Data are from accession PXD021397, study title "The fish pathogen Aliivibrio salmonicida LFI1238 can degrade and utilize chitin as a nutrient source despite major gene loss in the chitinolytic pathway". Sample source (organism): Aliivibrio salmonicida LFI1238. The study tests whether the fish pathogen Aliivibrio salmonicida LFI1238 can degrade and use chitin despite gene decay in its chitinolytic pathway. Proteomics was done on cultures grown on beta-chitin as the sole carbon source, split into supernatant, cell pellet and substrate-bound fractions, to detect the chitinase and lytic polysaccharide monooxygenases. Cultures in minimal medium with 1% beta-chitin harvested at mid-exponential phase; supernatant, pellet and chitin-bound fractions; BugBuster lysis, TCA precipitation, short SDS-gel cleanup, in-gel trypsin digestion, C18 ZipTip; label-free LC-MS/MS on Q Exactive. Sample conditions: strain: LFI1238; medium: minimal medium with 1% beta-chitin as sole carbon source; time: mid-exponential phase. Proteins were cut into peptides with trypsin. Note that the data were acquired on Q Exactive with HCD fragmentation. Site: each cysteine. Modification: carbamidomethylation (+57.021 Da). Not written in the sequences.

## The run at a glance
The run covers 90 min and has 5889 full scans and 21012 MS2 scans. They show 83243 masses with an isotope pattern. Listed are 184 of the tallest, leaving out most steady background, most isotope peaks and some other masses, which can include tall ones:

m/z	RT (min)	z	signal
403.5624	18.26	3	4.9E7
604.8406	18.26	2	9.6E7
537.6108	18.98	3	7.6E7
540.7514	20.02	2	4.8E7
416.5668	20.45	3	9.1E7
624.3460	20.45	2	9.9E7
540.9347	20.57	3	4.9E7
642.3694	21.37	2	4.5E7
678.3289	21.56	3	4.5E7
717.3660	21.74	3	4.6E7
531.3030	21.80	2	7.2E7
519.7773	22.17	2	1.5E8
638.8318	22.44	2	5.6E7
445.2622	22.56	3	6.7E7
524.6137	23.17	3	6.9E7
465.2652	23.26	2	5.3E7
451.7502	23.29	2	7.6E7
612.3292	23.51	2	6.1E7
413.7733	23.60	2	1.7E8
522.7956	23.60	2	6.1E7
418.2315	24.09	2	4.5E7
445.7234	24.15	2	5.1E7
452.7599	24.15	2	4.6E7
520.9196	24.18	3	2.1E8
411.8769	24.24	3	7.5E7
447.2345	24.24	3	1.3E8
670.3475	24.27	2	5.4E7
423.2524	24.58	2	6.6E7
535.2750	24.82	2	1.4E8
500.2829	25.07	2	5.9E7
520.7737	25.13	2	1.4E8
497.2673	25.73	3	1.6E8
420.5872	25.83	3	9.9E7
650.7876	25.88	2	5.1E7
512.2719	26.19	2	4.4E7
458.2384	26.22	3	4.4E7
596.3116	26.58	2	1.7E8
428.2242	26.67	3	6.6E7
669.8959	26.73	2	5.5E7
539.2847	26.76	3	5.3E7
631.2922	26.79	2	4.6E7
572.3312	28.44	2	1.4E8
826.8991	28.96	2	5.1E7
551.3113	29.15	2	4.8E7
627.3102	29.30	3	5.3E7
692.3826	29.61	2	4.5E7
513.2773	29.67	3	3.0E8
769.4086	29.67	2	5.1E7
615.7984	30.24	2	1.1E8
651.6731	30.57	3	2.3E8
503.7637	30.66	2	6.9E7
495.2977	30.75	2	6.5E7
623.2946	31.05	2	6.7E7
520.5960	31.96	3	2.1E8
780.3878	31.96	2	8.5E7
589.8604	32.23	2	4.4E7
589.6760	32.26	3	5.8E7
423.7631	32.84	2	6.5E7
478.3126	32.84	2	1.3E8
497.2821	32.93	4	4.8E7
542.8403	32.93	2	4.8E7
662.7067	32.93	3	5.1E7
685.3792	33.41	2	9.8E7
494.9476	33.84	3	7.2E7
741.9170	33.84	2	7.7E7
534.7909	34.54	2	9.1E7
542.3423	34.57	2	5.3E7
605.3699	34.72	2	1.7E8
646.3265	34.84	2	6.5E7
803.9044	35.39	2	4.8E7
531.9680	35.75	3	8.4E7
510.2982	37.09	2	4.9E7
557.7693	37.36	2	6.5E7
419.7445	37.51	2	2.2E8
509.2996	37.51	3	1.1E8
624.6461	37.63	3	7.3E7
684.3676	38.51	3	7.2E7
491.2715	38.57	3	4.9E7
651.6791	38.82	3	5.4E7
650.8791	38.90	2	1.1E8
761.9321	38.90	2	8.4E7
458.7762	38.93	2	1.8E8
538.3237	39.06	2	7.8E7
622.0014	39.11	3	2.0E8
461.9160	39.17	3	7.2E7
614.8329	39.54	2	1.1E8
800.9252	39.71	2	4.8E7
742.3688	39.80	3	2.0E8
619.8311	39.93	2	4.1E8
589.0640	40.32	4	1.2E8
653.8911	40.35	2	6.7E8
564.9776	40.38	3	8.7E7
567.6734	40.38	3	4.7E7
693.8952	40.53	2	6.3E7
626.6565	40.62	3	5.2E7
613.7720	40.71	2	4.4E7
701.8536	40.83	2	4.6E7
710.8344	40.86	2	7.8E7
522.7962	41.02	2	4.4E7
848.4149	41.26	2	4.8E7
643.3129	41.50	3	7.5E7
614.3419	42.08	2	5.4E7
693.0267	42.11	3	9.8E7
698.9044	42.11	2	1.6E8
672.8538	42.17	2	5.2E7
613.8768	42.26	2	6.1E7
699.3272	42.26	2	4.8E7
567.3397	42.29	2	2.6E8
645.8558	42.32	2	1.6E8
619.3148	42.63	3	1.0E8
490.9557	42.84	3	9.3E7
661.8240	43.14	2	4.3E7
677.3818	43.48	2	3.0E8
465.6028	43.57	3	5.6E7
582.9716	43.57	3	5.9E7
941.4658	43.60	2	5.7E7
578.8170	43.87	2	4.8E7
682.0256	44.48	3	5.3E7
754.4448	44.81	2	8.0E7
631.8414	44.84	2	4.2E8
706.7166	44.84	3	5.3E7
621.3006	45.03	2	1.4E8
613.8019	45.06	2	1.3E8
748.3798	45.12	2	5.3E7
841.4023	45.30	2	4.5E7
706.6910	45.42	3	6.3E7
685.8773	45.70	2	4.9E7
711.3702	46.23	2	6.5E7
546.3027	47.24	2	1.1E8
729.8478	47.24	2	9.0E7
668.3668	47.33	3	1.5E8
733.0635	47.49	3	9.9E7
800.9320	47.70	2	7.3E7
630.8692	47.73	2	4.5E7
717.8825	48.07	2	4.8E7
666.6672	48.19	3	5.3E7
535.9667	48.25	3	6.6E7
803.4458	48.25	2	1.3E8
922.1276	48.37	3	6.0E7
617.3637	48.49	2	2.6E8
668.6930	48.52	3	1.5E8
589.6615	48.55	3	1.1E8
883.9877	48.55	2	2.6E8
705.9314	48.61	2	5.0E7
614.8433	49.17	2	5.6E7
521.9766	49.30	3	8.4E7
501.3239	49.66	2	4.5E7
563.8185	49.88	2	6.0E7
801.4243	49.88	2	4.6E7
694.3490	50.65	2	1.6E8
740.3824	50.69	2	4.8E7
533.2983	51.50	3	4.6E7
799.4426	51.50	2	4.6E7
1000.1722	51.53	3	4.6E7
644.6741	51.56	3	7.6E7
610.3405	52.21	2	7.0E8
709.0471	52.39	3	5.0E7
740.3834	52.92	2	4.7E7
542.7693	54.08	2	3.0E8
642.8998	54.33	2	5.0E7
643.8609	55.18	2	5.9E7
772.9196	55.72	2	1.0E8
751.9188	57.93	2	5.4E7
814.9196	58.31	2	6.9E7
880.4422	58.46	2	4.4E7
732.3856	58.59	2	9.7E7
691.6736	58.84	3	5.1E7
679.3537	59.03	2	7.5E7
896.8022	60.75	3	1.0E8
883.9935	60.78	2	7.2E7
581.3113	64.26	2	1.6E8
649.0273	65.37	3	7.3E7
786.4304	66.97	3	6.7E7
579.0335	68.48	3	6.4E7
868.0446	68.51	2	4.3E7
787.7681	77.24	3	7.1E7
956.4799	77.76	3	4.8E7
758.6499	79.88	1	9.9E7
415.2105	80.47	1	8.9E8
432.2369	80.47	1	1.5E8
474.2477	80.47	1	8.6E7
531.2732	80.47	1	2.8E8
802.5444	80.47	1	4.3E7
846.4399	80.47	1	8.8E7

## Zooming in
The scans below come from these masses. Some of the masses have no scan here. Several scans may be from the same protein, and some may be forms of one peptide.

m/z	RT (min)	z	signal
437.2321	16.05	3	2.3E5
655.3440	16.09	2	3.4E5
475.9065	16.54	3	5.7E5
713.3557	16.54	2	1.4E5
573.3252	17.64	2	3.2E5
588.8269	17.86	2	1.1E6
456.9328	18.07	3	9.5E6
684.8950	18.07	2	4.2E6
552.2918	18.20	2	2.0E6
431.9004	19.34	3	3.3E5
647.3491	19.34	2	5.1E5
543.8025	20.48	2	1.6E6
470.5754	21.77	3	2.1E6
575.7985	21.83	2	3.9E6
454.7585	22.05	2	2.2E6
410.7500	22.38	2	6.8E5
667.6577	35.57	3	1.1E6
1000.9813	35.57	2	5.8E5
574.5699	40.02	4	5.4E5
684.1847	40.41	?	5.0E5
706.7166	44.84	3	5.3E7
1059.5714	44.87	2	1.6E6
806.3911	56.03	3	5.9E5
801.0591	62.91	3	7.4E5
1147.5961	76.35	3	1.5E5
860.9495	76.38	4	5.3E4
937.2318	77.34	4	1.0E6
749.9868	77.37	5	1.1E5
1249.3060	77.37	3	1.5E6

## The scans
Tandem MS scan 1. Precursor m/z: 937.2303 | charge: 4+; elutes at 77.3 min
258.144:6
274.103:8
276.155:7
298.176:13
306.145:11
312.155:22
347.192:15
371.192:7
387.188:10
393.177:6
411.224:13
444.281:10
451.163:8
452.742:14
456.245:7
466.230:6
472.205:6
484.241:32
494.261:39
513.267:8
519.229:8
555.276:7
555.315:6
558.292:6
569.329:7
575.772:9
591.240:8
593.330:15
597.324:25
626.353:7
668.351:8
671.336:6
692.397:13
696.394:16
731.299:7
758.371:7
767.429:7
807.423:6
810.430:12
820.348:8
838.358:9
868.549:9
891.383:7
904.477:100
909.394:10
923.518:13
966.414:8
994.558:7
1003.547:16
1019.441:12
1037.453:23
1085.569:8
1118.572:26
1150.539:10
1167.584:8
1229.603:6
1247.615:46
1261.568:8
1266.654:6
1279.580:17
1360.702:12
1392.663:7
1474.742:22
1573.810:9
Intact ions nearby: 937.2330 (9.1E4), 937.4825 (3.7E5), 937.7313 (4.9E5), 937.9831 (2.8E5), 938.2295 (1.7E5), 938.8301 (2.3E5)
Ranked matches:
1) SAFSSESAAAGAIEIIAPLSGEIVNIEDVPDVVFAEK | very high, 99%
Protein: PTS system glucose-specific EIIA component (crr, B6EJR2)
Assignments: y2 = 276.155, y3 = 347.192, y4 = 494.261, y5 = 593.330, y6 = 692.397, y7 = 807.423, y8 = 904.477, y8(2+) = 452.742, y9 = 1003.547, y10 = 1118.572, y11 = 1247.615, y12 = 1360.702, y13 = 1474.742, y14 = 1573.810, y20(2+) = 1085.569, b3 = 306.145, b4 = 393.177, b9 = 838.358, b10 = 909.394, b11 = 966.414, b12 = 1037.453, b13 = 1150.539, b14 = 1279.580, b15 = 1392.663, y2-18 = 258.144, y11-18 = 1229.603, b6-18 = 591.240, b9-18 = 820.348, b10-18 = 891.383, b12-18 = 1019.441, b14-18 = 1261.568, int(SGE) = 274.103, int(PLS) = 298.176, int(DVP) = 312.155, int(GAIE) = 371.192, int(LSGE) = 387.188, int(VPDV) = 411.224, int(EIVN) = 456.245, int(NIED) = 472.205, int(PLSGE) = 484.241, int(PDVVF) = 558.292, int(PLSGEI) = 597.324

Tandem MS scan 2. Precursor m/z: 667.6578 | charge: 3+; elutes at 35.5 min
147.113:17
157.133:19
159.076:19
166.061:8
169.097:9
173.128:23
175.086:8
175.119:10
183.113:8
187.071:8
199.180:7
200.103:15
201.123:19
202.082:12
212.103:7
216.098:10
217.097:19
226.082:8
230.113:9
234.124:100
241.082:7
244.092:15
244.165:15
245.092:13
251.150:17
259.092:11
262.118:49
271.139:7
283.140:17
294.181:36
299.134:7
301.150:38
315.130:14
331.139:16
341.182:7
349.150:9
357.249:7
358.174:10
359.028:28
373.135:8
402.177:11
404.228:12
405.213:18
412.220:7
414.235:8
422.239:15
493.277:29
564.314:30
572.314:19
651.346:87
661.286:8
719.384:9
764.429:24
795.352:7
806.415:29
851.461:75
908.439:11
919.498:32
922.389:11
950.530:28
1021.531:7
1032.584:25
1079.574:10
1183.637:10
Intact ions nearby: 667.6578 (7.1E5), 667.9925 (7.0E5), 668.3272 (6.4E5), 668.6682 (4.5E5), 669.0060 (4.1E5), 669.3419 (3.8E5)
Ranked matches:
1) NFSASATNEEVSLSAAQFK | very high, 99%
Protein: Exported protein (VSAL_I0881, B6EHY7)
Assignments: y1 = 147.113, y2 = 294.181, y3 = 422.239, y4 = 493.277, y5 = 564.314, y6 = 651.346, y7 = 764.429, y8 = 851.461, y9 = 950.530, y10 = 1079.574, b2 = 262.118, b3 = 349.150, b9 = 922.389, y3-18 = 404.228, y3-17 = 405.213, b2-17 = 245.092, b3-18 = 331.139, b4-18 = 402.177, a2 = 234.124, int(SA) = 159.076, int(SL-28) = 173.128, int(SL-18) = 183.113, int(AQ) = 200.103, int(SL) = 201.123, int(ASA-18) = 212.103, int(TN) = 216.098, int(NE-18) = 226.082, int(ASA) = 230.113, int(EE-18) = 241.082, int(NE) = 244.092, int(EE) = 259.092, int(AAQ) = 271.139, int(SAAQ) = 358.174, int(NEE) = 373.135
Likely interfering peptide: NSVILSFPQATR [z=2] - y1 = 175.119, b2 = 202.082, b3 = 301.150, b4 = 414.235, y5 = 572.314, y6 = 719.384, y7 = 806.415, y8 = 919.498, y9 = 1032.584

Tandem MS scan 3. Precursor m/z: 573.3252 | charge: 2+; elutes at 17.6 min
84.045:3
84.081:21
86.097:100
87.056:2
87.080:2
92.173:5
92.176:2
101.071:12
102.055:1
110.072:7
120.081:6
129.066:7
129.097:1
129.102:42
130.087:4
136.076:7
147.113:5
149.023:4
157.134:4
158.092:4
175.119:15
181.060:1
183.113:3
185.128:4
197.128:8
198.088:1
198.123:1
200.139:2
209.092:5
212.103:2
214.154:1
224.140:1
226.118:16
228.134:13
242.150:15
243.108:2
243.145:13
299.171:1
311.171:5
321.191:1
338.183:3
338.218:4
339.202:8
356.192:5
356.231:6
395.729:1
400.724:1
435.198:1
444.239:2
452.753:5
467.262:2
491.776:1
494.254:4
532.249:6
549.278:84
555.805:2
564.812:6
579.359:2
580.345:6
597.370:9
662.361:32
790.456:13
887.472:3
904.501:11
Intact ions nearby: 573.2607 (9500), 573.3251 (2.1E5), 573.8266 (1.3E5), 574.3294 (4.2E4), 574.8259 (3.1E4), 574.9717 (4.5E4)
Ranked matches:
1) GALNKLPNYR | very high, 99%
Protein: Exported protein (VSAL_I0881, B6EHY7)
Assignments: y1 = 175.119, y2 = 338.183, y4 = 549.278, y5 = 662.361, y6 = 790.456, y6(2+) = 395.729, y7 = 904.501, y7(2+) = 452.753, b2 = 129.066, b3 = 242.150, b4 = 356.192, b6 = 597.370, y1-17 = 158.092, y3-17 = 435.198, y4-17 = 532.249, y7-17 = 887.472, y7-17(2+) = 444.239, b3-18 = 224.140, b5-17 = 467.262, b6-18 = 579.359, b6-17 = 580.345, b7-17(2+) = 339.202, a2 = 101.071, a3 = 214.154, precursor-17(2+) = 564.812, int(AL-28) = 157.134, int(AL) = 185.128, int(LN-28) = 200.139, int(PN) = 212.103, int(LN) = 228.134, int(NK) = 243.145, int(ALN) = 299.171, int(LNK) = 356.231, imm K-17 = 84.081, imm L/I = 86.097, imm N = 87.056, imm Y = 136.076

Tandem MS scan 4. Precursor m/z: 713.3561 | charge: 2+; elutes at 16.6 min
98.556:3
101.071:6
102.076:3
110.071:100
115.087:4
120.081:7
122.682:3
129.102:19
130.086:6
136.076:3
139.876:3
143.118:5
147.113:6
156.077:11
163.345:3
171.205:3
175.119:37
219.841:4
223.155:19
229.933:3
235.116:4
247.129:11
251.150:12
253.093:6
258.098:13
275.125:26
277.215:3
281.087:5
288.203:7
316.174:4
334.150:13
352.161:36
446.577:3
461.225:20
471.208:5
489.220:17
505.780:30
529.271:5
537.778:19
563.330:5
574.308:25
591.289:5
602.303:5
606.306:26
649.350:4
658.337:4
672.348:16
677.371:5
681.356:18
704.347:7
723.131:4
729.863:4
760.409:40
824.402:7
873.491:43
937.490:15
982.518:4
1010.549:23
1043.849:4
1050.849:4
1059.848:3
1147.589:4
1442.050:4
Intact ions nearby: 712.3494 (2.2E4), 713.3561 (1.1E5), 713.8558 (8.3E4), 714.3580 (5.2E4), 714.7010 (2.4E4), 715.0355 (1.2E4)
Ranked matches:
1) VDHHIM[+15.9949]NQFLR | very high, 99%
Protein: Exported protein (VSAL_I0881, B6EHY7)
Assignments: y1 = 175.119, y2 = 288.203, y4 = 563.330, y5 = 677.371, y6 = 824.402, y7 = 937.490, y8(2+) = 537.778, y9(2+) = 606.306, b3 = 352.161, b4 = 489.220, b5 = 602.303, y6-64 = 760.409, y7-64 = 873.491, y8-64 = 1010.549, y8-64(2+) = 505.780, b3-18 = 334.150, b4-18 = 471.208, a4 = 461.225, a5 = 574.308, precursor-64(2+) = 681.356, precursor-18(2+) = 704.347, int(HI-28) = 223.155, int(HH-28) = 247.129, int(HI) = 251.150, int(DH) = 253.093, int(HH) = 275.125, imm Q = 101.071, imm H = 110.071, imm F = 120.081

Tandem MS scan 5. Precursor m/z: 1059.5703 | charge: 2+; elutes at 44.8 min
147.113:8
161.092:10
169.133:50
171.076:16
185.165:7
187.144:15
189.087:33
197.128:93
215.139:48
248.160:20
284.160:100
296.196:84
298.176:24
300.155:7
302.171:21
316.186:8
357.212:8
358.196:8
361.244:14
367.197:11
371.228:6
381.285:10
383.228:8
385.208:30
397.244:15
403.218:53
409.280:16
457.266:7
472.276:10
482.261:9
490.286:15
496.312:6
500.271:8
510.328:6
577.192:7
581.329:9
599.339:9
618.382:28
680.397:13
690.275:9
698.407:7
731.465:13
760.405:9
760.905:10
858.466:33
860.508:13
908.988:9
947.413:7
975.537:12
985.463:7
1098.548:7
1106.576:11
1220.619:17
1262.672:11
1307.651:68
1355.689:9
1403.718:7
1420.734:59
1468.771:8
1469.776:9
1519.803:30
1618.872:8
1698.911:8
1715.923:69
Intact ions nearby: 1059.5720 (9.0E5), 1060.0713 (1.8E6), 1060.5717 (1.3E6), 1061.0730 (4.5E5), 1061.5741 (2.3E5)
Ranked matches:
1) STLTPVVISNMDEIKELTK | very high, 99%
Protein: PTS system glucose-specific EIIA component (crr, B6EJR2)
Assignments: y1 = 147.113, y2 = 248.160, y3 = 361.244, y4 = 490.286, y5 = 618.382, y6 = 731.465, y7 = 860.508, y8 = 975.537, y9 = 1106.576, y10 = 1220.619, y11 = 1307.651, y12 = 1420.734, y13 = 1519.803, y13(2+) = 760.405, y14 = 1618.872, y15 = 1715.923, y15(2+) = 858.466, y16(2+) = 908.988, b2 = 189.087, b3 = 302.171, b4 = 403.218, b5 = 500.271, b6 = 599.339, b7 = 698.407, y4-18 = 472.276, y12-17 = 1403.718, y15-17 = 1698.911, b2-18 = 171.076, b3-18 = 284.160, b4-18 = 385.208, b5-18 = 482.261, b6-18 = 581.329, b7-18 = 680.397, a2 = 161.092, int(PV-28) = 169.133, int(TL-28) = 187.144, int(PV) = 197.128, int(TL) = 215.139, int(PVV) = 296.196, int(TPV) = 298.176, int(TLT) = 316.186, int(EIK) = 371.228, int(TPVV) = 397.244, int(PVVI) = 409.280, int(PVVIS) = 496.312, y13(2+)+i = 760.905

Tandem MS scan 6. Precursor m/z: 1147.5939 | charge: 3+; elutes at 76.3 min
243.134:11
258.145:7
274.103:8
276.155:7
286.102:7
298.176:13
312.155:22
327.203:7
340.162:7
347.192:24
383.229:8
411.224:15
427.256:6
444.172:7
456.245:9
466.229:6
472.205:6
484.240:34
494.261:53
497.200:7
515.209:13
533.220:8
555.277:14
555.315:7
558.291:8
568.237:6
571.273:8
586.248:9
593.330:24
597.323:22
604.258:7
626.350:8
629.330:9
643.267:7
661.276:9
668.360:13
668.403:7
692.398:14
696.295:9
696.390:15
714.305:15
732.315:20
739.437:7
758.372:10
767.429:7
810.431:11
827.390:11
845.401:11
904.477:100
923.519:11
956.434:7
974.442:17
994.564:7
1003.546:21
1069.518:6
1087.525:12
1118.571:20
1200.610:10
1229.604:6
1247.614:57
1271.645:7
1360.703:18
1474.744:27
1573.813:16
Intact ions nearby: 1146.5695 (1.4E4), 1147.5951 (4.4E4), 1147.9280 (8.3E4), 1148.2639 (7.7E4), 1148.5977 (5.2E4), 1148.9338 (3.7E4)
Relative to scan 1, the neutral mass is about 305.13 Da lighter. Shared peaks include that scan's y6, y8, y9, y10, y11, y12, y13 and y14. Moved by the same mass: scan 1's b9 to 533.220 (b6 here), b10 to 604.258 (b7 here), b11 to 661.276 (b8 here), b12 to 732.315 (b9 here), b13 to 845.401 (b10 here).
Ranked matches:
1) SSESAAAGAIEIIAPLSGEIVNIEDVPDVVFAEK | very high, 99%
Protein: PTS system glucose-specific EIIA component (crr, B6EJR2)
Assignments: y2 = 276.155, y3 = 347.192, y4 = 494.261, y5 = 593.330, y6 = 692.398, y8 = 904.477, y9 = 1003.546, y10 = 1118.571, y11 = 1247.614, y12 = 1360.703, y13 = 1474.744, y14 = 1573.813, b6 = 533.220, b7 = 604.258, b8 = 661.276, b9 = 732.315, b10 = 845.401, b11 = 974.442, b12 = 1087.525, b13 = 1200.610, b14 = 1271.645, y2-18 = 258.145, y11-18 = 1229.604, b3-18 = 286.102, b5-18 = 444.172, b6-18 = 515.209, b7-18 = 586.248, b8-18 = 643.267, b9-18 = 714.305, b10-18 = 827.390, b11-18 = 956.434, b12-18 = 1069.518, int(IE) = 243.134, int(SGE) = 274.103, int(PLS) = 298.176, int(DVP) = 312.155, int(IVN) = 327.203, int(VPDV) = 411.224, int(AIEI) = 427.256, int(EIVN) = 456.245, int(NIED) = 472.205, int(PLSGE) = 484.240, int(PDVVF) = 558.291, int(PLSGEI) = 597.323, int(PDVVFA) = 629.330

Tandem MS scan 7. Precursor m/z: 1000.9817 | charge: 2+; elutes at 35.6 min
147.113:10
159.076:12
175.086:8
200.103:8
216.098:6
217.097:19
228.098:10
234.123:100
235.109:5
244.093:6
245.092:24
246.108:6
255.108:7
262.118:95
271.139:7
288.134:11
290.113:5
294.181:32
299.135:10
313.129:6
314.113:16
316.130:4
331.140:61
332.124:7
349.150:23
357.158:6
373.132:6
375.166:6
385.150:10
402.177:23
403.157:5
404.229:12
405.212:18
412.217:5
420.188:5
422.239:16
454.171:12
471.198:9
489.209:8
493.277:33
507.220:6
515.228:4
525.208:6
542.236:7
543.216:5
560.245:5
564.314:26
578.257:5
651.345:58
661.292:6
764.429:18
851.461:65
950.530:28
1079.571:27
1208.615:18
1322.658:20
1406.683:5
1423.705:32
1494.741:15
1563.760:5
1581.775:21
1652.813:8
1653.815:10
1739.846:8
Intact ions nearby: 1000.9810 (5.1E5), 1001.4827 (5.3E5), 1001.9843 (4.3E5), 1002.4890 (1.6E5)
The same neutral mass as scan 2, at another charge and at about the same time. Shared peaks include scan 2's y3, y4, y5, y6, y7, y8, y9 and y10.
Ranked matches:
1) NFSASATNEEVSLSAAQFK | very high, 99%
Protein: Exported protein (VSAL_I0881, B6EHY7)
Assignments: y1 = 147.113, y2 = 294.181, y3 = 422.239, y4 = 493.277, y5 = 564.314, y6 = 651.345, y7 = 764.429, y8 = 851.461, y9 = 950.530, y10 = 1079.571, y11 = 1208.615, y12 = 1322.658, y13 = 1423.705, y14 = 1494.741, y15 = 1581.775, y16 = 1652.813, y17 = 1739.846, b2 = 262.118, b3 = 349.150, b4 = 420.188, b5 = 507.220, b6 = 578.257, y3-18 = 404.229, y3-17 = 405.212, y13-17 = 1406.683, y15-18 = 1563.760, b2-17 = 245.092, b3-18 = 331.140, b3-17 = 332.124, b4-18 = 402.177, b4-17 = 403.157, b5-18 = 489.209, b6-18 = 560.245, b7-18 = 661.292, a2 = 234.123, int(SA) = 159.076, int(AQ) = 200.103, int(TN) = 216.098, int(FS-18) = 217.097, int(SAS-18) = 228.098, int(FS) = 235.109, int(NE) = 244.093, int(SAS) = 246.108, int(AAQ) = 271.139, int(NEE) = 373.132, y16+i = 1653.815

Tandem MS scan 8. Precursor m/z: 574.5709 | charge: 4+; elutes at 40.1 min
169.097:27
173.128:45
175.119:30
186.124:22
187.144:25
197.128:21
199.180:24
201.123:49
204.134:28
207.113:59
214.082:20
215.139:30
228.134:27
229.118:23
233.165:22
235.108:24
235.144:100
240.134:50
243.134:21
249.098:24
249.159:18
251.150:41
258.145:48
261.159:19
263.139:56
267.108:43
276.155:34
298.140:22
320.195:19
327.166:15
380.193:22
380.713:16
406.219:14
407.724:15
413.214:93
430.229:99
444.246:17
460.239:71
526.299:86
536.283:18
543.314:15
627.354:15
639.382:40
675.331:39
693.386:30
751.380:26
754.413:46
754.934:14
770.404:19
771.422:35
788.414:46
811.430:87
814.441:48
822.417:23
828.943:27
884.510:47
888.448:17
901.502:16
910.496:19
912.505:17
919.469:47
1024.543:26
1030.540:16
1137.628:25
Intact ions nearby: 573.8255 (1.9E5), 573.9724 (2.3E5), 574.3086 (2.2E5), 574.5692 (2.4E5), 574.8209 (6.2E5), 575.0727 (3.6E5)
Ranked matches:
1) GSSIKDSLLEKLNVGDILHEK | very high, 99%
Protein: Exported protein (VSAL_I0881, B6EHY7)
Assignments: y2 = 276.155, y3 = 413.214, y3(2+) = 207.113, y4 = 526.299, y5 = 639.382, y5(2+) = 320.195, y6 = 754.413, y7 = 811.430, y7(2+) = 406.219, y8 = 910.496, y9 = 1024.543, y10 = 1137.628, b7 = 675.331, b8 = 788.414, b9 = 901.502, b10 = 1030.540, b13(2+) = 693.386, b16(2+) = 828.943, y2-18 = 258.145, b3-18 = 214.082, b4-18 = 327.166, b5-18(2+) = 228.134, b8-18 = 770.404, b12-18(2+) = 627.354, int(SI-28) = 173.128, int(SI) = 201.123, int(LE-28) = 215.139, int(DI) = 229.118, int(LE) = 243.134, int(HE-18) = 249.098, int(LH) = 251.150, int(HE) = 267.108, int(LHE) = 380.193, int(SIKD) = 444.246

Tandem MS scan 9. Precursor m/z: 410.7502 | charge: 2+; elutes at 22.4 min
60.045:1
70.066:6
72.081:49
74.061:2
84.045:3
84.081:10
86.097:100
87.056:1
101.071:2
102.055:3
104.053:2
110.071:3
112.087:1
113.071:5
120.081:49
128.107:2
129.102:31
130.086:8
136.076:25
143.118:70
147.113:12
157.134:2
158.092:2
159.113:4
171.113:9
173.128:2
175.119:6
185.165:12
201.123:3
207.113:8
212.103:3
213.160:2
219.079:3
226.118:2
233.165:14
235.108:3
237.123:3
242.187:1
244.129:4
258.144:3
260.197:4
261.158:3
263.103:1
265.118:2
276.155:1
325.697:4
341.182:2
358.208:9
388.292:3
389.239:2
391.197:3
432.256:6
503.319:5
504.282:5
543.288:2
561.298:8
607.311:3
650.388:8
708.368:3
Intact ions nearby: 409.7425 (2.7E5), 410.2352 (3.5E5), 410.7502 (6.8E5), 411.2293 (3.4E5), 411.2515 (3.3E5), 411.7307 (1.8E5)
Ranked matches:
1) GLFDKIK | very high, 99%
Protein: PTS system glucose-specific EIIA component (crr, B6EJR2)
Assignments: y1 = 147.113, y2 = 260.197, y3 = 388.292, y4 = 503.319, y5 = 650.388, y5(2+) = 325.697, b2 = 171.113, b5 = 561.298, y1-18 = 129.102, y1-17 = 130.086, y2-18 = 242.187, b5-18 = 543.288, a2 = 143.118, int(LF-28) = 233.165, int(FD-28) = 235.108, int(DK) = 244.129, int(LF) = 261.158, int(FD) = 263.103, int(FDK) = 391.197, int(LFDK) = 504.282, imm K-17 = 84.081, imm L/I = 86.097, imm F = 120.081

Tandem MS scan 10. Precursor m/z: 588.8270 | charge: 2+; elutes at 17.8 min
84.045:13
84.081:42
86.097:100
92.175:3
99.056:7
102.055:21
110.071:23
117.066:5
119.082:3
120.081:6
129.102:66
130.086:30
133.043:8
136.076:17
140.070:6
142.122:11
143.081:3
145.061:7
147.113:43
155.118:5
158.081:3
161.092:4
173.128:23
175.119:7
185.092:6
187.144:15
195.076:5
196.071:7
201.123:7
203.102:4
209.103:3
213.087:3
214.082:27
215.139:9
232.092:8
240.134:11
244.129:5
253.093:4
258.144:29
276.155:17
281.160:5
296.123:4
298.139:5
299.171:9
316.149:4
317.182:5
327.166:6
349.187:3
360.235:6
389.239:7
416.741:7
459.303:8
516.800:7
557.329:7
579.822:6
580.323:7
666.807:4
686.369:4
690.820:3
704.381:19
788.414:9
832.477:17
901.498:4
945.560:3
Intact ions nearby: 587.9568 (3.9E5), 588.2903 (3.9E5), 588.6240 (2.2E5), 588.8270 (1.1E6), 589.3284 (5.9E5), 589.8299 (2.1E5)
Against scan 8, this peptide measures about 1118.62 Da lighter. The peaks in common include scan 8's b8, b9 and y2.
Ranked matches:
1) GSSIKDSLLEK | very high, 99%
Protein: Exported protein (VSAL_I0881, B6EHY7)
Assignments: y1 = 147.113, y2 = 276.155, y3 = 389.239, y6 = 704.381, y7 = 832.477, y7(2+) = 416.741, y8 = 945.560, y9(2+) = 516.800, b2 = 145.061, b3 = 232.092, b8 = 788.414, b9 = 901.498, y1-18 = 129.102, y1-17 = 130.086, y2-18 = 258.144, y6-18 = 686.369, b3-18 = 214.082, b4-18 = 327.166, a2 = 117.066, precursor-18(2+) = 579.822, int(SI-28) = 173.128, int(SI) = 201.123, int(KD) = 244.129, int(DSL-18) = 298.139, int(DSL) = 316.149, imm E-18 = 84.045, imm K-17 = 84.081, imm L/I = 86.097, imm E = 102.055, precursor-18(2+)+i = 580.323

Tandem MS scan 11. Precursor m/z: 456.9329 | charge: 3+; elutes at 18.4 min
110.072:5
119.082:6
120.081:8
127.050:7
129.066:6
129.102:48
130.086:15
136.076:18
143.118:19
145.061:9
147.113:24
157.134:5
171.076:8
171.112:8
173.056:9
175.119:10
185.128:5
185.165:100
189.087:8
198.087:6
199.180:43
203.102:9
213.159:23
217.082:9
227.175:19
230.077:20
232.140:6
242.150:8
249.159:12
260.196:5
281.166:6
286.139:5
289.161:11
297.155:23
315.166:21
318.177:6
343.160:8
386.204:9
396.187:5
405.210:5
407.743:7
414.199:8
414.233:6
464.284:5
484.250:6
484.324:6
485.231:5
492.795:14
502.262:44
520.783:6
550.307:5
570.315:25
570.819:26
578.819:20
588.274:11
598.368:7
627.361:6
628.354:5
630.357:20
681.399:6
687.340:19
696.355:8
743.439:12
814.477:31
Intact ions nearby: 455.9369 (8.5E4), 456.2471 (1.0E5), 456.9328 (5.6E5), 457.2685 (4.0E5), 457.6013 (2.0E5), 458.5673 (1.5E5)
Ranked matches:
1) IVGDGIAIKPSGNK | very high, 99%
Protein: PTS system glucose-specific EIIA component (crr, B6EJR2)
Assignments: y1 = 147.113, y3 = 318.177, y4 = 405.210, y5 = 502.262, y6 = 630.357, y7 = 743.439, y8 = 814.477, y8(2+) = 407.743, y9(2+) = 464.284, y10(2+) = 492.795, y11(2+) = 550.307, y12(2+) = 578.819, y13(2+) = 628.354, b2 = 213.159, y1-18 = 129.102, y1-17 = 130.086, y5-18 = 484.250, y5-17 = 485.231, a2 = 185.165, int(SG-18) = 127.050, int(GI-28) = 143.118, int(SG) = 145.061, int(IA-28) = 157.134, int(GI) = 171.112, int(GD) = 173.056, int(IA) = 185.128, int(GDG) = 230.077, int(GIA) = 242.150, int(DGI) = 286.139, int(GDGI) = 343.160

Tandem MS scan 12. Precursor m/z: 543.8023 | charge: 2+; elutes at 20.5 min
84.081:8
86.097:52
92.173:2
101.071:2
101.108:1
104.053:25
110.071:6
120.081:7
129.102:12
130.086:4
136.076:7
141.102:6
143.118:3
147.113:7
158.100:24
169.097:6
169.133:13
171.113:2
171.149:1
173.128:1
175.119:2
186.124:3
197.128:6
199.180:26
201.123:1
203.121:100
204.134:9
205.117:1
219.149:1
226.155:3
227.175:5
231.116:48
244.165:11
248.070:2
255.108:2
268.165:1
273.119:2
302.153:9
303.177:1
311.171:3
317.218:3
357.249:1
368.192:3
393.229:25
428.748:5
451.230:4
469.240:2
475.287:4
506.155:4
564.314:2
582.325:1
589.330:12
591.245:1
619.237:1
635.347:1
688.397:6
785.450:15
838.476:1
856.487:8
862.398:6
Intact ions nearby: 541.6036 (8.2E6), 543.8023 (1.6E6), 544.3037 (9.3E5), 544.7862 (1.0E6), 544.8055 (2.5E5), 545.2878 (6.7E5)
Ranked matches:
1) MVAPVNGTIGK | very high, 99%
Protein: PTS system glucose-specific EIIA component (crr, B6EJR2)
Assignments: y1 = 147.113, y2 = 204.134, y3 = 317.218, y5 = 475.287, y6 = 589.330, y7 = 688.397, y8 = 785.450, y8(2+) = 393.229, y9 = 856.487, y9(2+) = 428.748, b2 = 231.116, b3 = 302.153, y1-18 = 129.102, y1-17 = 130.086, y2-18 = 186.124, y9-18 = 838.476, a2 = 203.121, int(AP-28) = 141.102, int(VA-28) = 143.118, int(AP) = 169.097, int(PV-28) = 169.133, int(VA) = 171.113, int(PV) = 197.128, int(NGT-18) = 255.108, int(VAP) = 268.165, int(NGT) = 273.119, int(PVN) = 311.171, int(PVNG) = 368.192, int(PVNGT) = 469.240, int(PVNGTI) = 582.325, imm K-17 = 84.081, imm L/I = 86.097, imm K = 101.108, imm M = 104.053

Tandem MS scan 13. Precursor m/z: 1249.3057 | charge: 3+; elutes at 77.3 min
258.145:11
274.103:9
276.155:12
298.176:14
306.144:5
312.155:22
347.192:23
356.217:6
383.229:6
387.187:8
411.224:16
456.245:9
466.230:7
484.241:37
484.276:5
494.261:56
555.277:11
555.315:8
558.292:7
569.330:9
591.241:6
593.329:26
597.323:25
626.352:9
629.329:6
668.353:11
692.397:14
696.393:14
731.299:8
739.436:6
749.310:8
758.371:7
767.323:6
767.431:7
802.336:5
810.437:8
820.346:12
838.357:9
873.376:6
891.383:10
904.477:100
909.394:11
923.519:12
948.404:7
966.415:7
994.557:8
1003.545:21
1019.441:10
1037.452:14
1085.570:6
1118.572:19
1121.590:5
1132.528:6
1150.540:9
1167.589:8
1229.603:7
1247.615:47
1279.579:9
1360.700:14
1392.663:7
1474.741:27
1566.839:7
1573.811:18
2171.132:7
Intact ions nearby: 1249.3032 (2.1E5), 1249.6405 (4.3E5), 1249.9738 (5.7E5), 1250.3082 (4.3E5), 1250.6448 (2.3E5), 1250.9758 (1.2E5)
The same neutral mass as scan 1, in a different charge state and at about the same time. Recurring here: scan 1's y8, y9, y10, y11, y12, y13, y14 and y20(2+).
Ranked matches:
1) SAFSSESAAAGAIEIIAPLSGEIVNIEDVPDVVFAEK | very high, 99%
Protein: PTS system glucose-specific EIIA component (crr, B6EJR2)
Assignments: y2 = 276.155, y3 = 347.192, y4 = 494.261, y5 = 593.329, y6 = 692.397, y8 = 904.477, y9 = 1003.545, y10 = 1118.572, y11 = 1247.615, y12 = 1360.700, y13 = 1474.741, y14 = 1573.811, y20(2+) = 1085.570, b3 = 306.144, b8 = 767.323, b9 = 838.357, b10 = 909.394, b11 = 966.415, b12 = 1037.452, b13 = 1150.540, b14 = 1279.579, b15 = 1392.663, y2-18 = 258.145, y11-18 = 1229.603, b6-18 = 591.241, b8-18 = 749.310, b9-18 = 820.346, b10-18 = 891.383, b11-18 = 948.404, b12-18 = 1019.441, b13-18 = 1132.528, int(SGE) = 274.103, int(PLS) = 298.176, int(DVP) = 312.155, int(IEI) = 356.217, int(LSGE) = 387.187, int(VPDV) = 411.224, int(EIVN) = 456.245, int(PLSGE) = 484.241, int(PDVVF) = 558.292, int(PLSGEI) = 597.323, int(PDVVFA) = 629.329

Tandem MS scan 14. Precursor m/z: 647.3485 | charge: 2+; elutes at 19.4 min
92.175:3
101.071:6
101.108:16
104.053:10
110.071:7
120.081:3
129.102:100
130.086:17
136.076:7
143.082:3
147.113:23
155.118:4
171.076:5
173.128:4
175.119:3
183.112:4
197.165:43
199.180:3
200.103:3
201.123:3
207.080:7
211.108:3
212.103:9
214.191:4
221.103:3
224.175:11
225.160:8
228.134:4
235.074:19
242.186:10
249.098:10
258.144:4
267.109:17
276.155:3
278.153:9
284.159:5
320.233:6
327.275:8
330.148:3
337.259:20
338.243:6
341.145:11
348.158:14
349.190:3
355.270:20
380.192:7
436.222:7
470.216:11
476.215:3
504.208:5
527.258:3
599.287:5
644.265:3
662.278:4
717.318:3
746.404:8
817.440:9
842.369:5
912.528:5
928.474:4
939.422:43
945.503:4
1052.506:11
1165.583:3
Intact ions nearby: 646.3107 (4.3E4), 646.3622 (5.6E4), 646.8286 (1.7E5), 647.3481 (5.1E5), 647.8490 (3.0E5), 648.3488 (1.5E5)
Ranked matches:
1) KLLPNEYSAMK | very high, 99%
Protein: Exported protein (VSAL_I0881, B6EHY7)
Assignments: y1 = 147.113, y2 = 278.153, y3 = 349.190, y4 = 436.222, y5 = 599.287, y7 = 842.369, y8 = 939.422, y8(2+) = 470.216, y9 = 1052.506, y10 = 1165.583, b2 = 242.186, b3 = 355.270, b8 = 945.503, y1-18 = 129.102, y1-17 = 130.086, b2-18 = 224.175, b2-17 = 225.160, b3-18 = 337.259, b3-17 = 338.243, b8-17 = 928.474, a1 = 101.108, a2 = 214.191, a3 = 327.275, int(PN) = 212.103, int(PNE) = 341.145, int(PNEY) = 504.208, int(PNEYSA) = 662.278, imm M = 104.053, imm Y = 136.076
Likely interfering peptide: M[+15.9949]SIQAGAQTLEK [z=2] - b2 = 235.074, y2 = 276.155, b3 = 348.158, b4 = 476.215, y7 = 746.404, y8 = 817.440

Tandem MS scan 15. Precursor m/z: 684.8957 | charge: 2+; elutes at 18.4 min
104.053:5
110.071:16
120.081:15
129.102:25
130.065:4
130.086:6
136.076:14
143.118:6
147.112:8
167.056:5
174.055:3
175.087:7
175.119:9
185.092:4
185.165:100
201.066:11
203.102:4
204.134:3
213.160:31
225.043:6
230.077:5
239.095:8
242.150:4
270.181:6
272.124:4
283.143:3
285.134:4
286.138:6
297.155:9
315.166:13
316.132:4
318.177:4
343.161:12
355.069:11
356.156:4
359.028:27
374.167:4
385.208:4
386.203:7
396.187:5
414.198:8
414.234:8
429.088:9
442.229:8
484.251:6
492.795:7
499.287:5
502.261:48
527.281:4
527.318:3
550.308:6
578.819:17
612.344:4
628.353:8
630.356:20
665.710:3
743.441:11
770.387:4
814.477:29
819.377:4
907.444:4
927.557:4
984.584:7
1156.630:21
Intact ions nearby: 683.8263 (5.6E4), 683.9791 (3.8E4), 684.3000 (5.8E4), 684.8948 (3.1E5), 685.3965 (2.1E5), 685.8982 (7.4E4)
The same neutral mass as scan 11, in a different charge state and at about the same time. Shared peaks include that scan's y5, y6, y7, y8, y10(2+), y11(2+), y12(2+) and y13(2+).
Ranked matches:
1) IVGDGIAIKPSGNK | very high, 99%
Protein: PTS system glucose-specific EIIA component (crr, B6EJR2)
Assignments: y1 = 147.112, y3 = 318.177, y5 = 502.261, y6 = 630.356, y7 = 743.441, y8 = 814.477, y9 = 927.557, y10 = 984.584, y10(2+) = 492.795, y11(2+) = 550.308, y12 = 1156.630, y12(2+) = 578.819, y13(2+) = 628.353, b2 = 213.160, b3 = 270.181, b4 = 385.208, b5 = 442.229, y1-18 = 129.102, y1-17 = 130.086, y5-18 = 484.251, y6-18 = 612.344, a2 = 185.165, a5 = 414.234, int(PS) = 185.092, int(GDG) = 230.077, int(GIA) = 242.150, int(VGD) = 272.124, int(DGI) = 286.138, int(GDGI) = 343.161, int(PSGN) = 356.156

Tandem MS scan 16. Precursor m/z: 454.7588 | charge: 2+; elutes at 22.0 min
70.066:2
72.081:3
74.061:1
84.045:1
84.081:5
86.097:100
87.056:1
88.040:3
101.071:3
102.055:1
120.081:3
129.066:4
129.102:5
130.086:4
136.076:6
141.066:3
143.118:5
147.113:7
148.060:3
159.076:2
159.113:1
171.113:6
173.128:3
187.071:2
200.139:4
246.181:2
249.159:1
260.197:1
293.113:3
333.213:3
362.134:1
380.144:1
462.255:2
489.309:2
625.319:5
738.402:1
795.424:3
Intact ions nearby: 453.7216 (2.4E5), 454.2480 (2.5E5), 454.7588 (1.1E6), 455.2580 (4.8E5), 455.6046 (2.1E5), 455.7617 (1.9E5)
Ranked matches:
1) LGIYESVK | very high, 99%
Protein: Exported protein (VSAL_I0881, B6EHY7)
Assignments: y1 = 147.113, y2 = 246.181, y3 = 333.213, y4 = 462.255, y5 = 625.319, y6 = 738.402, y7 = 795.424, b2 = 171.113, y1-18 = 129.102, y1-17 = 130.086, a2 = 143.118, int(YE) = 293.113, int(YES-18) = 362.134, int(YES) = 380.144, imm V = 72.081, imm E-18 = 84.045, imm K-17 = 84.081, imm L/I = 86.097, imm E = 102.055, imm Y = 136.076

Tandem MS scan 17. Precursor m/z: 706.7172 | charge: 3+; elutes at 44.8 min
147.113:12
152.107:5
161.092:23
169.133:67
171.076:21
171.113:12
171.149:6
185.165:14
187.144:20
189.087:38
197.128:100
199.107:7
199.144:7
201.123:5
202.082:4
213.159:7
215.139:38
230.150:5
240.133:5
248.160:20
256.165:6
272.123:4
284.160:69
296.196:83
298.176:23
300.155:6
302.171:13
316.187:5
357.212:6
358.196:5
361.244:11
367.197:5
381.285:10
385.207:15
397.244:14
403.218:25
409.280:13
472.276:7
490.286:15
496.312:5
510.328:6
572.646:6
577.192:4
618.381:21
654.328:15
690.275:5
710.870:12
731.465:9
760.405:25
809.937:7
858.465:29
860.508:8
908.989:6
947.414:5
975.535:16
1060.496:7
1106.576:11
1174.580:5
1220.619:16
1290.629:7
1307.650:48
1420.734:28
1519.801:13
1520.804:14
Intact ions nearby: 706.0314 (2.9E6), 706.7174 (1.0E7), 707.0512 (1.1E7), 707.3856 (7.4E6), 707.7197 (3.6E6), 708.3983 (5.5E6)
Same neutral mass as scan 5, in a different charge state and at about the same time. Shared peaks include scan 5's y9, y10, y11, y12, y13, y13(2+), y15(2+) and y16(2+).
Ranked matches:
1) STLTPVVISNMDEIKELTK | very high, 99%
Protein: PTS system glucose-specific EIIA component (crr, B6EJR2)
Assignments: y1 = 147.113, y2 = 248.160, y3 = 361.244, y4 = 490.286, y5 = 618.381, y6 = 731.465, y7 = 860.508, y8 = 975.535, y9 = 1106.576, y10 = 1220.619, y11 = 1307.650, y11(2+) = 654.328, y12 = 1420.734, y12(2+) = 710.870, y13 = 1519.801, y13(2+) = 760.405, y14(2+) = 809.937, y15(2+) = 858.465, y16(2+) = 908.989, b2 = 189.087, b3 = 302.171, b4 = 403.218, y2-18 = 230.150, y4-18 = 472.276, y11-17 = 1290.629, b2-18 = 171.076, b3-18 = 284.160, b4-18 = 385.207, a2 = 161.092, int(PV-28) = 169.133, int(TP-28) = 171.113, int(VV-28) = 171.149, int(VI-28) = 185.165, int(TL-28) = 187.144, int(PV) = 197.128, int(TP) = 199.107, int(VV) = 199.144, int(IS) = 201.123, int(SN) = 202.082, int(VI) = 213.159, int(TL) = 215.139, int(PVV) = 296.196, int(TPV) = 298.176, int(TLT) = 316.187, int(TPVV) = 397.244, int(PVVI) = 409.280, int(PVVIS) = 496.312, y13+i = 1520.804

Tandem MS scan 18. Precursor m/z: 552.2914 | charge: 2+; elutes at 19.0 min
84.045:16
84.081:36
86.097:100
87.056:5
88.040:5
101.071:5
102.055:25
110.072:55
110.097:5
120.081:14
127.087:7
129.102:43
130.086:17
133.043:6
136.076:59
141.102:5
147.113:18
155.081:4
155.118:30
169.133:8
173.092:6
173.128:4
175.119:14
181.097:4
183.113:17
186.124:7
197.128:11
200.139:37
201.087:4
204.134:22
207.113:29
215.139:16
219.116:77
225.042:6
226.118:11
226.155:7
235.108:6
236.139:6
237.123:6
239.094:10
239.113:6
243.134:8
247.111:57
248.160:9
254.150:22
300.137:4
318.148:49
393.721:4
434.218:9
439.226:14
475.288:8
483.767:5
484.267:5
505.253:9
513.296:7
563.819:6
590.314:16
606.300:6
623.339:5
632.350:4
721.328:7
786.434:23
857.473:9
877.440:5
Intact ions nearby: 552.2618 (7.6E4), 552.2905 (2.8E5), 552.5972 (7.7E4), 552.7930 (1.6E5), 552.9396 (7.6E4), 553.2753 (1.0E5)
Compared with scan 12, this peptide measures about 16.98 Da heavier. The peaks in common include scan 12's y1, y2 and y5.
Ranked matches:
1) M[+15.9949]VAPVN[+0.9840]GTIGK | very high, 99%
Protein: PTS system glucose-specific EIIA component (crr, B6EJR2)
Assignments: y1 = 147.113, y2 = 204.134, y5 = 475.288, y6 = 590.314, y8 = 786.434, y8(2+) = 393.721, y9 = 857.473, b2 = 247.111, b3 = 318.148, y1-18 = 129.102, y1-17 = 130.086, y2-18 = 186.124, b2-64 = 183.113, b3-64 = 254.150, b3-18 = 300.137, a2 = 219.116, imm K-17 = 84.081, imm L/I = 86.097

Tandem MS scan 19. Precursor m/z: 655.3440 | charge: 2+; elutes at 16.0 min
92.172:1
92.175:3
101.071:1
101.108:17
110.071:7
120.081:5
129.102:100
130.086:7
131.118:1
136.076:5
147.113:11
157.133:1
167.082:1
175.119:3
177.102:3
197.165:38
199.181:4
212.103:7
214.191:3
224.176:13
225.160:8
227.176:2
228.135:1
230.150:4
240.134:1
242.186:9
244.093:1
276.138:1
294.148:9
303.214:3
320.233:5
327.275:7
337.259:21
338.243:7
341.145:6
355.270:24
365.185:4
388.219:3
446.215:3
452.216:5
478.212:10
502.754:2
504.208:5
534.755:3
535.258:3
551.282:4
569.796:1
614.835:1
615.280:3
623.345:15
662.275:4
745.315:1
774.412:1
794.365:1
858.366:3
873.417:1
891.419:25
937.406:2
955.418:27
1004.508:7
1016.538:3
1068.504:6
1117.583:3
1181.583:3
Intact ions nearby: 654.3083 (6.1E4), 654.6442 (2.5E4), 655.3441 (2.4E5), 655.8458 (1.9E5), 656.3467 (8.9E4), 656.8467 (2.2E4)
Relative to scan 14, this peptide measures about 15.99 Da heavier. The peaks in common include that scan's b2, b3 and y1. Shifted by that mass: scan 14's y2 to 294.148, y3 to 365.185, y4 to 452.216, y5 to 615.280, y7 to 858.366.
Ranked matches:
1) KLLPNEYSAM[+15.9949]K | very high, 99%
Protein: Exported protein (VSAL_I0881, B6EHY7)
Assignments: y1 = 147.113, y2 = 294.148, y3 = 365.185, y4 = 452.216, y5 = 615.280, y7 = 858.366, y8 = 955.418, y8(2+) = 478.212, y9 = 1068.504, y9(2+) = 534.755, y10 = 1181.583, b2 = 242.186, b3 = 355.270, b9 = 1016.538, y1-18 = 129.102, y1-17 = 130.086, y2-64 = 230.150, y2-18 = 276.138, y4-64 = 388.219, y5-64 = 551.282, y7-64 = 794.365, y8-64 = 891.419, y8-18 = 937.406, y8-64(2+) = 446.215, y9-64 = 1004.508, y9-64(2+) = 502.754, y10-64 = 1117.583, b2-18 = 224.176, b2-17 = 225.160, b3-18 = 337.259, b3-17 = 338.243, a1 = 101.108, a2 = 214.191, a3 = 327.275, precursor-64(2+) = 623.345, int(LL-28) = 199.181, int(PN) = 212.103, int(LL) = 227.176, int(NE) = 244.093, int(PNE) = 341.145, int(PNEY) = 504.208, int(PNEYSA) = 662.275, imm Y = 136.076, y9(2+)+i = 535.258

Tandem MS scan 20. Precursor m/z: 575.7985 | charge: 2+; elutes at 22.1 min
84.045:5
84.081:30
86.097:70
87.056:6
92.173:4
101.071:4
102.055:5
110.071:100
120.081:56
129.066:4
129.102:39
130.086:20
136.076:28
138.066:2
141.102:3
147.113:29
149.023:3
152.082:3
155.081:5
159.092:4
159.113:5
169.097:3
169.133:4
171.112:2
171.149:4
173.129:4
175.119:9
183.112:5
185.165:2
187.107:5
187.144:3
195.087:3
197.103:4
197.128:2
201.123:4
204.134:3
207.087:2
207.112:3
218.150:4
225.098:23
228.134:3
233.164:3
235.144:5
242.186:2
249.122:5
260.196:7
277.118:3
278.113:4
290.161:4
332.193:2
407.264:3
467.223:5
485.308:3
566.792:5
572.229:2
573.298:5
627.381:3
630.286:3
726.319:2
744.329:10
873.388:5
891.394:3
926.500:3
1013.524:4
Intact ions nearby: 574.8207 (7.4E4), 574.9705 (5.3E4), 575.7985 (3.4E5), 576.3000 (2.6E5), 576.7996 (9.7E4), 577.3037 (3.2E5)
Ranked matches:
1) HSIEYNFIK | very high, 99%
Protein: Exported protein (VSAL_I0881, B6EHY7)
Assignments: y1 = 147.113, y2 = 260.196, y3 = 407.264, y7 = 926.500, y8 = 1013.524, b2 = 225.098, b4 = 467.223, b5 = 630.286, b6 = 744.329, b7 = 891.394, y1-18 = 129.102, y1-17 = 130.086, y2-18 = 242.186, b2-18 = 207.087, b6-18 = 726.319, b7-18 = 873.388, a2 = 197.103, precursor-18(2+) = 566.792, int(SI-28) = 173.129, int(SI-18) = 183.112, int(SI) = 201.123, int(YN) = 278.113, imm E-18 = 84.045, imm K-17 = 84.081, imm L/I = 86.097, imm N = 87.056, imm E = 102.055, imm H = 110.071, imm F = 120.081, imm Y = 136.076

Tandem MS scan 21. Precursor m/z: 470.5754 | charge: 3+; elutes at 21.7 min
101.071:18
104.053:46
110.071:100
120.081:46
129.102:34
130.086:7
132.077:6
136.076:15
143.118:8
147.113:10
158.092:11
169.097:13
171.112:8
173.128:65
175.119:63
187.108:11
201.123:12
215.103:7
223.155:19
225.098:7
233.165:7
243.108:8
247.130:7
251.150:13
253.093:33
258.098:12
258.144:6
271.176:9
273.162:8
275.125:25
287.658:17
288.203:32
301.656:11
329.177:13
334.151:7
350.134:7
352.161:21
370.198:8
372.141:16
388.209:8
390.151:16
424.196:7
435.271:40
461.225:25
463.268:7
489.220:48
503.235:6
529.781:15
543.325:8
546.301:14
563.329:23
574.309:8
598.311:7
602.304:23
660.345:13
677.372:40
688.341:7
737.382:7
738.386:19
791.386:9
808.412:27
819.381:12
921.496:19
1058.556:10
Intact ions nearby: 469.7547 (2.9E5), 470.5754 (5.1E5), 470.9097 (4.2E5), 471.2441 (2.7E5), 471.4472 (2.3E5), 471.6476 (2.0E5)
Compared with scan 4, the neutral mass is about 15.99 Da lighter. The peaks in common include scan 4's b3, b4, b5, y1, y2, y4 and y5. Shifted by that mass, divided by the ion's charge: scan 4's y6 to 808.412, y7 to 921.496, y8(2+) to 529.781, y9(2+) to 598.311.
Ranked matches:
1) VDHHIMNQFLR | very high, 99%
Protein: Exported protein (VSAL_I0881, B6EHY7)
Assignments: y1 = 175.119, y2 = 288.203, y3 = 435.271, y4 = 563.329, y5 = 677.372, y6 = 808.412, y7 = 921.496, y8 = 1058.556, y8(2+) = 529.781, y9(2+) = 598.311, b2 = 215.103, b3 = 352.161, b4 = 489.220, b5 = 602.304, b5(2+) = 301.656, b7(2+) = 424.196, y1-17 = 158.092, y2-17 = 271.176, y4-17 = 546.301, y5-17 = 660.345, y6-17 = 791.386, b3-18 = 334.151, a2 = 187.108, a4 = 461.225, a5 = 574.309, int(HI-28) = 223.155, int(DH-28) = 225.098, int(NQ) = 243.108, int(HH-28) = 247.130, int(HI) = 251.150, int(DH) = 253.093, int(HH) = 275.125, int(HHI) = 388.209, int(DHH) = 390.151, int(DHHI) = 503.235, imm Q = 101.071, imm M = 104.053, imm H = 110.071, imm F = 120.081

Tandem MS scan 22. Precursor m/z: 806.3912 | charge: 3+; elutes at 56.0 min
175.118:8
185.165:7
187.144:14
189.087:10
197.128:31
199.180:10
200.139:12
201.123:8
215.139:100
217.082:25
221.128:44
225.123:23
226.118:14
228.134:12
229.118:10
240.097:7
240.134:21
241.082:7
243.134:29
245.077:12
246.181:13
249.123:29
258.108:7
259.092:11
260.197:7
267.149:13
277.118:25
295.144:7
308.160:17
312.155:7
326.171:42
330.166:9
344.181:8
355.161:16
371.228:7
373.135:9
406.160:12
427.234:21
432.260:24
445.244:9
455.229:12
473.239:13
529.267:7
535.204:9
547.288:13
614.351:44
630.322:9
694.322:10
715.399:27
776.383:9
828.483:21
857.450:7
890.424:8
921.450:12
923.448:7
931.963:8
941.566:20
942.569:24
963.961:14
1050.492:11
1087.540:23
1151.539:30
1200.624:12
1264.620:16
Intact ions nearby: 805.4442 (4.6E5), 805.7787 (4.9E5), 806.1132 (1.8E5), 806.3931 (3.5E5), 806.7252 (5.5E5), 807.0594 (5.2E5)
Ranked matches:
1) ELTFFEEEKITENLM[+15.9949]DWVK | very high, 99%
Protein: Exported protein (VSAL_I0881, B6EHY7)
Assignments: y2 = 246.181, y3 = 432.260, y4 = 547.288, y5 = 694.322, y7 = 921.450, y8 = 1050.492, y9 = 1151.539, y10 = 1264.620, y14(2+) = 890.424, y15(2+) = 963.961, b2 = 243.134, b3 = 344.181, y5-64 = 630.322, y7-64 = 857.450, y9-64 = 1087.540, y10-64 = 1200.624, y15-64(2+) = 931.963, b2-18 = 225.123, b3-18 = 326.171, b4-18 = 473.239, a2 = 215.139, int(EKI) = 371.228, int(FEE) = 406.160, int(FEEE) = 535.204

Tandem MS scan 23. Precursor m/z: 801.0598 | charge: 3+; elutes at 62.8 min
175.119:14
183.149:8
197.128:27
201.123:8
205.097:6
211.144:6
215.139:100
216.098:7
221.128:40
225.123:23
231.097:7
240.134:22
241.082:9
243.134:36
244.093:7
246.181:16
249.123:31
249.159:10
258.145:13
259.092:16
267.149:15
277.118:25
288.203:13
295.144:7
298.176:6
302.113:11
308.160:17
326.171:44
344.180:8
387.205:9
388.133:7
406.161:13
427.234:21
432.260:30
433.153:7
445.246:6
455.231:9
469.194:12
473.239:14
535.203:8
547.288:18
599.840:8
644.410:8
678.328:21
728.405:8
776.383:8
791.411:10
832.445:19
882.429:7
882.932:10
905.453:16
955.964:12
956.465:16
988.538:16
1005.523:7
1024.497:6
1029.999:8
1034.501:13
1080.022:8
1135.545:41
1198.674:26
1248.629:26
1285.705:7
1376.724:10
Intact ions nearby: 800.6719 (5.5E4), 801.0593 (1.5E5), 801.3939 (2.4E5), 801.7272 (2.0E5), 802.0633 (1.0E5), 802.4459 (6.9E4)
Against scan 22, the neutral mass is about 15.99 Da lighter. The peaks in common include that scan's b2, b3, y2, y3 and y4. Moved by the same mass: that scan's y5 to 678.328, y7 to 905.453, y8 to 1034.501, y9 to 1135.545, y10 to 1248.629.
Ranked matches:
1) ELTFFEEEKITENLMDWVK | very high, 99%
Protein: Exported protein (VSAL_I0881, B6EHY7)
Assignments: y2 = 246.181, y3 = 432.260, y4 = 547.288, y5 = 678.328, y6 = 791.411, y7 = 905.453, y8 = 1034.501, y9 = 1135.545, y10 = 1248.629, y11 = 1376.724, y14(2+) = 882.429, y15(2+) = 955.964, y17(2+) = 1080.022, b2 = 243.134, b3 = 344.180, y6-18(2+) = 387.205, b2-18 = 225.123, b3-18 = 326.171, b4-18 = 473.239, a2 = 215.139, int(EN-28) = 216.098, int(TF-28) = 221.128, int(TE) = 231.097, int(EK-18) = 240.134, int(EE-18) = 241.082, int(EN) = 244.093, int(TF) = 249.123, int(EK) = 258.145, int(EE) = 259.092, int(FF-28) = 267.149, int(FE) = 277.118, int(FF) = 295.144, int(DW) = 302.113, int(EEE) = 388.133, int(FEE) = 406.161, int(MDW) = 433.153, int(FEEE) = 535.203, y14(2+)+i = 882.932, y15(2+)+i = 956.465

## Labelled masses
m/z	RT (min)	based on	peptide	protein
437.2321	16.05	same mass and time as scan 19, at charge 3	KLLPNEYSAM[+15.9949]K	Exported protein (B6EHY7)
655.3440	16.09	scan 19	KLLPNEYSAM[+15.9949]K	Exported protein (B6EHY7)
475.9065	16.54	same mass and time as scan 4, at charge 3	VDHHIM[+15.9949]NQFLR	Exported protein (B6EHY7)
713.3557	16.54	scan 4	VDHHIM[+15.9949]NQFLR	Exported protein (B6EHY7)
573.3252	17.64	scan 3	GALNKLPNYR	Exported protein (B6EHY7)
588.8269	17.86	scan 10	GSSIKDSLLEK	Exported protein (B6EHY7)
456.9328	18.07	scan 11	IVGDGIAIKPSGNK	crr
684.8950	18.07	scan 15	IVGDGIAIKPSGNK	crr
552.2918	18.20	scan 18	M[+15.9949]VAPVN[+0.9840]GTIGK	crr
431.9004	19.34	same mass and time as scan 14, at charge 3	KLLPNEYSAMK	Exported protein (B6EHY7)
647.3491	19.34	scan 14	KLLPNEYSAMK	Exported protein (B6EHY7)
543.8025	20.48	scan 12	MVAPVNGTIGK	crr
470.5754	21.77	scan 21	VDHHIMNQFLR	Exported protein (B6EHY7)
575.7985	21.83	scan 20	HSIEYNFIK	Exported protein (B6EHY7)
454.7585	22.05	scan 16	LGIYESVK	Exported protein (B6EHY7)
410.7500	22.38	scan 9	GLFDKIK	crr
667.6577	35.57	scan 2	NFSASATNEEVSLSAAQFK	Exported protein (B6EHY7)
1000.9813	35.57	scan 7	NFSASATNEEVSLSAAQFK	Exported protein (B6EHY7)
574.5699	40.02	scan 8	GSSIKDSLLEKLNVGDILHEK	Exported protein (B6EHY7)
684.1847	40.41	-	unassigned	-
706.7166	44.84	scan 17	STLTPVVISNMDEIKELTK	crr
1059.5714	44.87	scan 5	STLTPVVISNMDEIKELTK	crr
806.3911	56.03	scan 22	ELTFFEEEKITENLM[+15.9949]DWVK	Exported protein (B6EHY7)
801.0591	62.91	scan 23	ELTFFEEEKITENLMDWVK	Exported protein (B6EHY7)
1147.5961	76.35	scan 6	SSESAAAGAIEIIAPLSGEIVNIEDVPDVVFAEK	crr
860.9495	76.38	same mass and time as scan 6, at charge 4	SSESAAAGAIEIIAPLSGEIVNIEDVPDVVFAEK	crr
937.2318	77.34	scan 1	SAFSSESAAAGAIEIIAPLSGEIVNIEDVPDVVFAEK	crr
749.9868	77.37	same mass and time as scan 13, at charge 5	SAFSSESAAAGAIEIIAPLSGEIVNIEDVPDVVFAEK	crr
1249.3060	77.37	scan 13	SAFSSESAAAGAIEIIAPLSGEIVNIEDVPDVVFAEK	crr

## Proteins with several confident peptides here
- Scans 1, 5, 6, 9, 11, 12, 13, 15, 17 and 18: 6 peptides of PTS system glucose-specific EIIA component (crr, B6EJR2). These scans cover residues 2-70 and 134-152 of its 169 residues.
- Scans 2, 3, 4, 7, 8, 10, 14, 16, 19, 20, 21, 22 and 23: 9 peptides of Exported protein (VSAL_I0881, B6EHY7). These scans cover residues 29-47, 56-66, 71-81, 91-98, 106-115, 121-141, 155-173 and 211-219 of its 258 residues.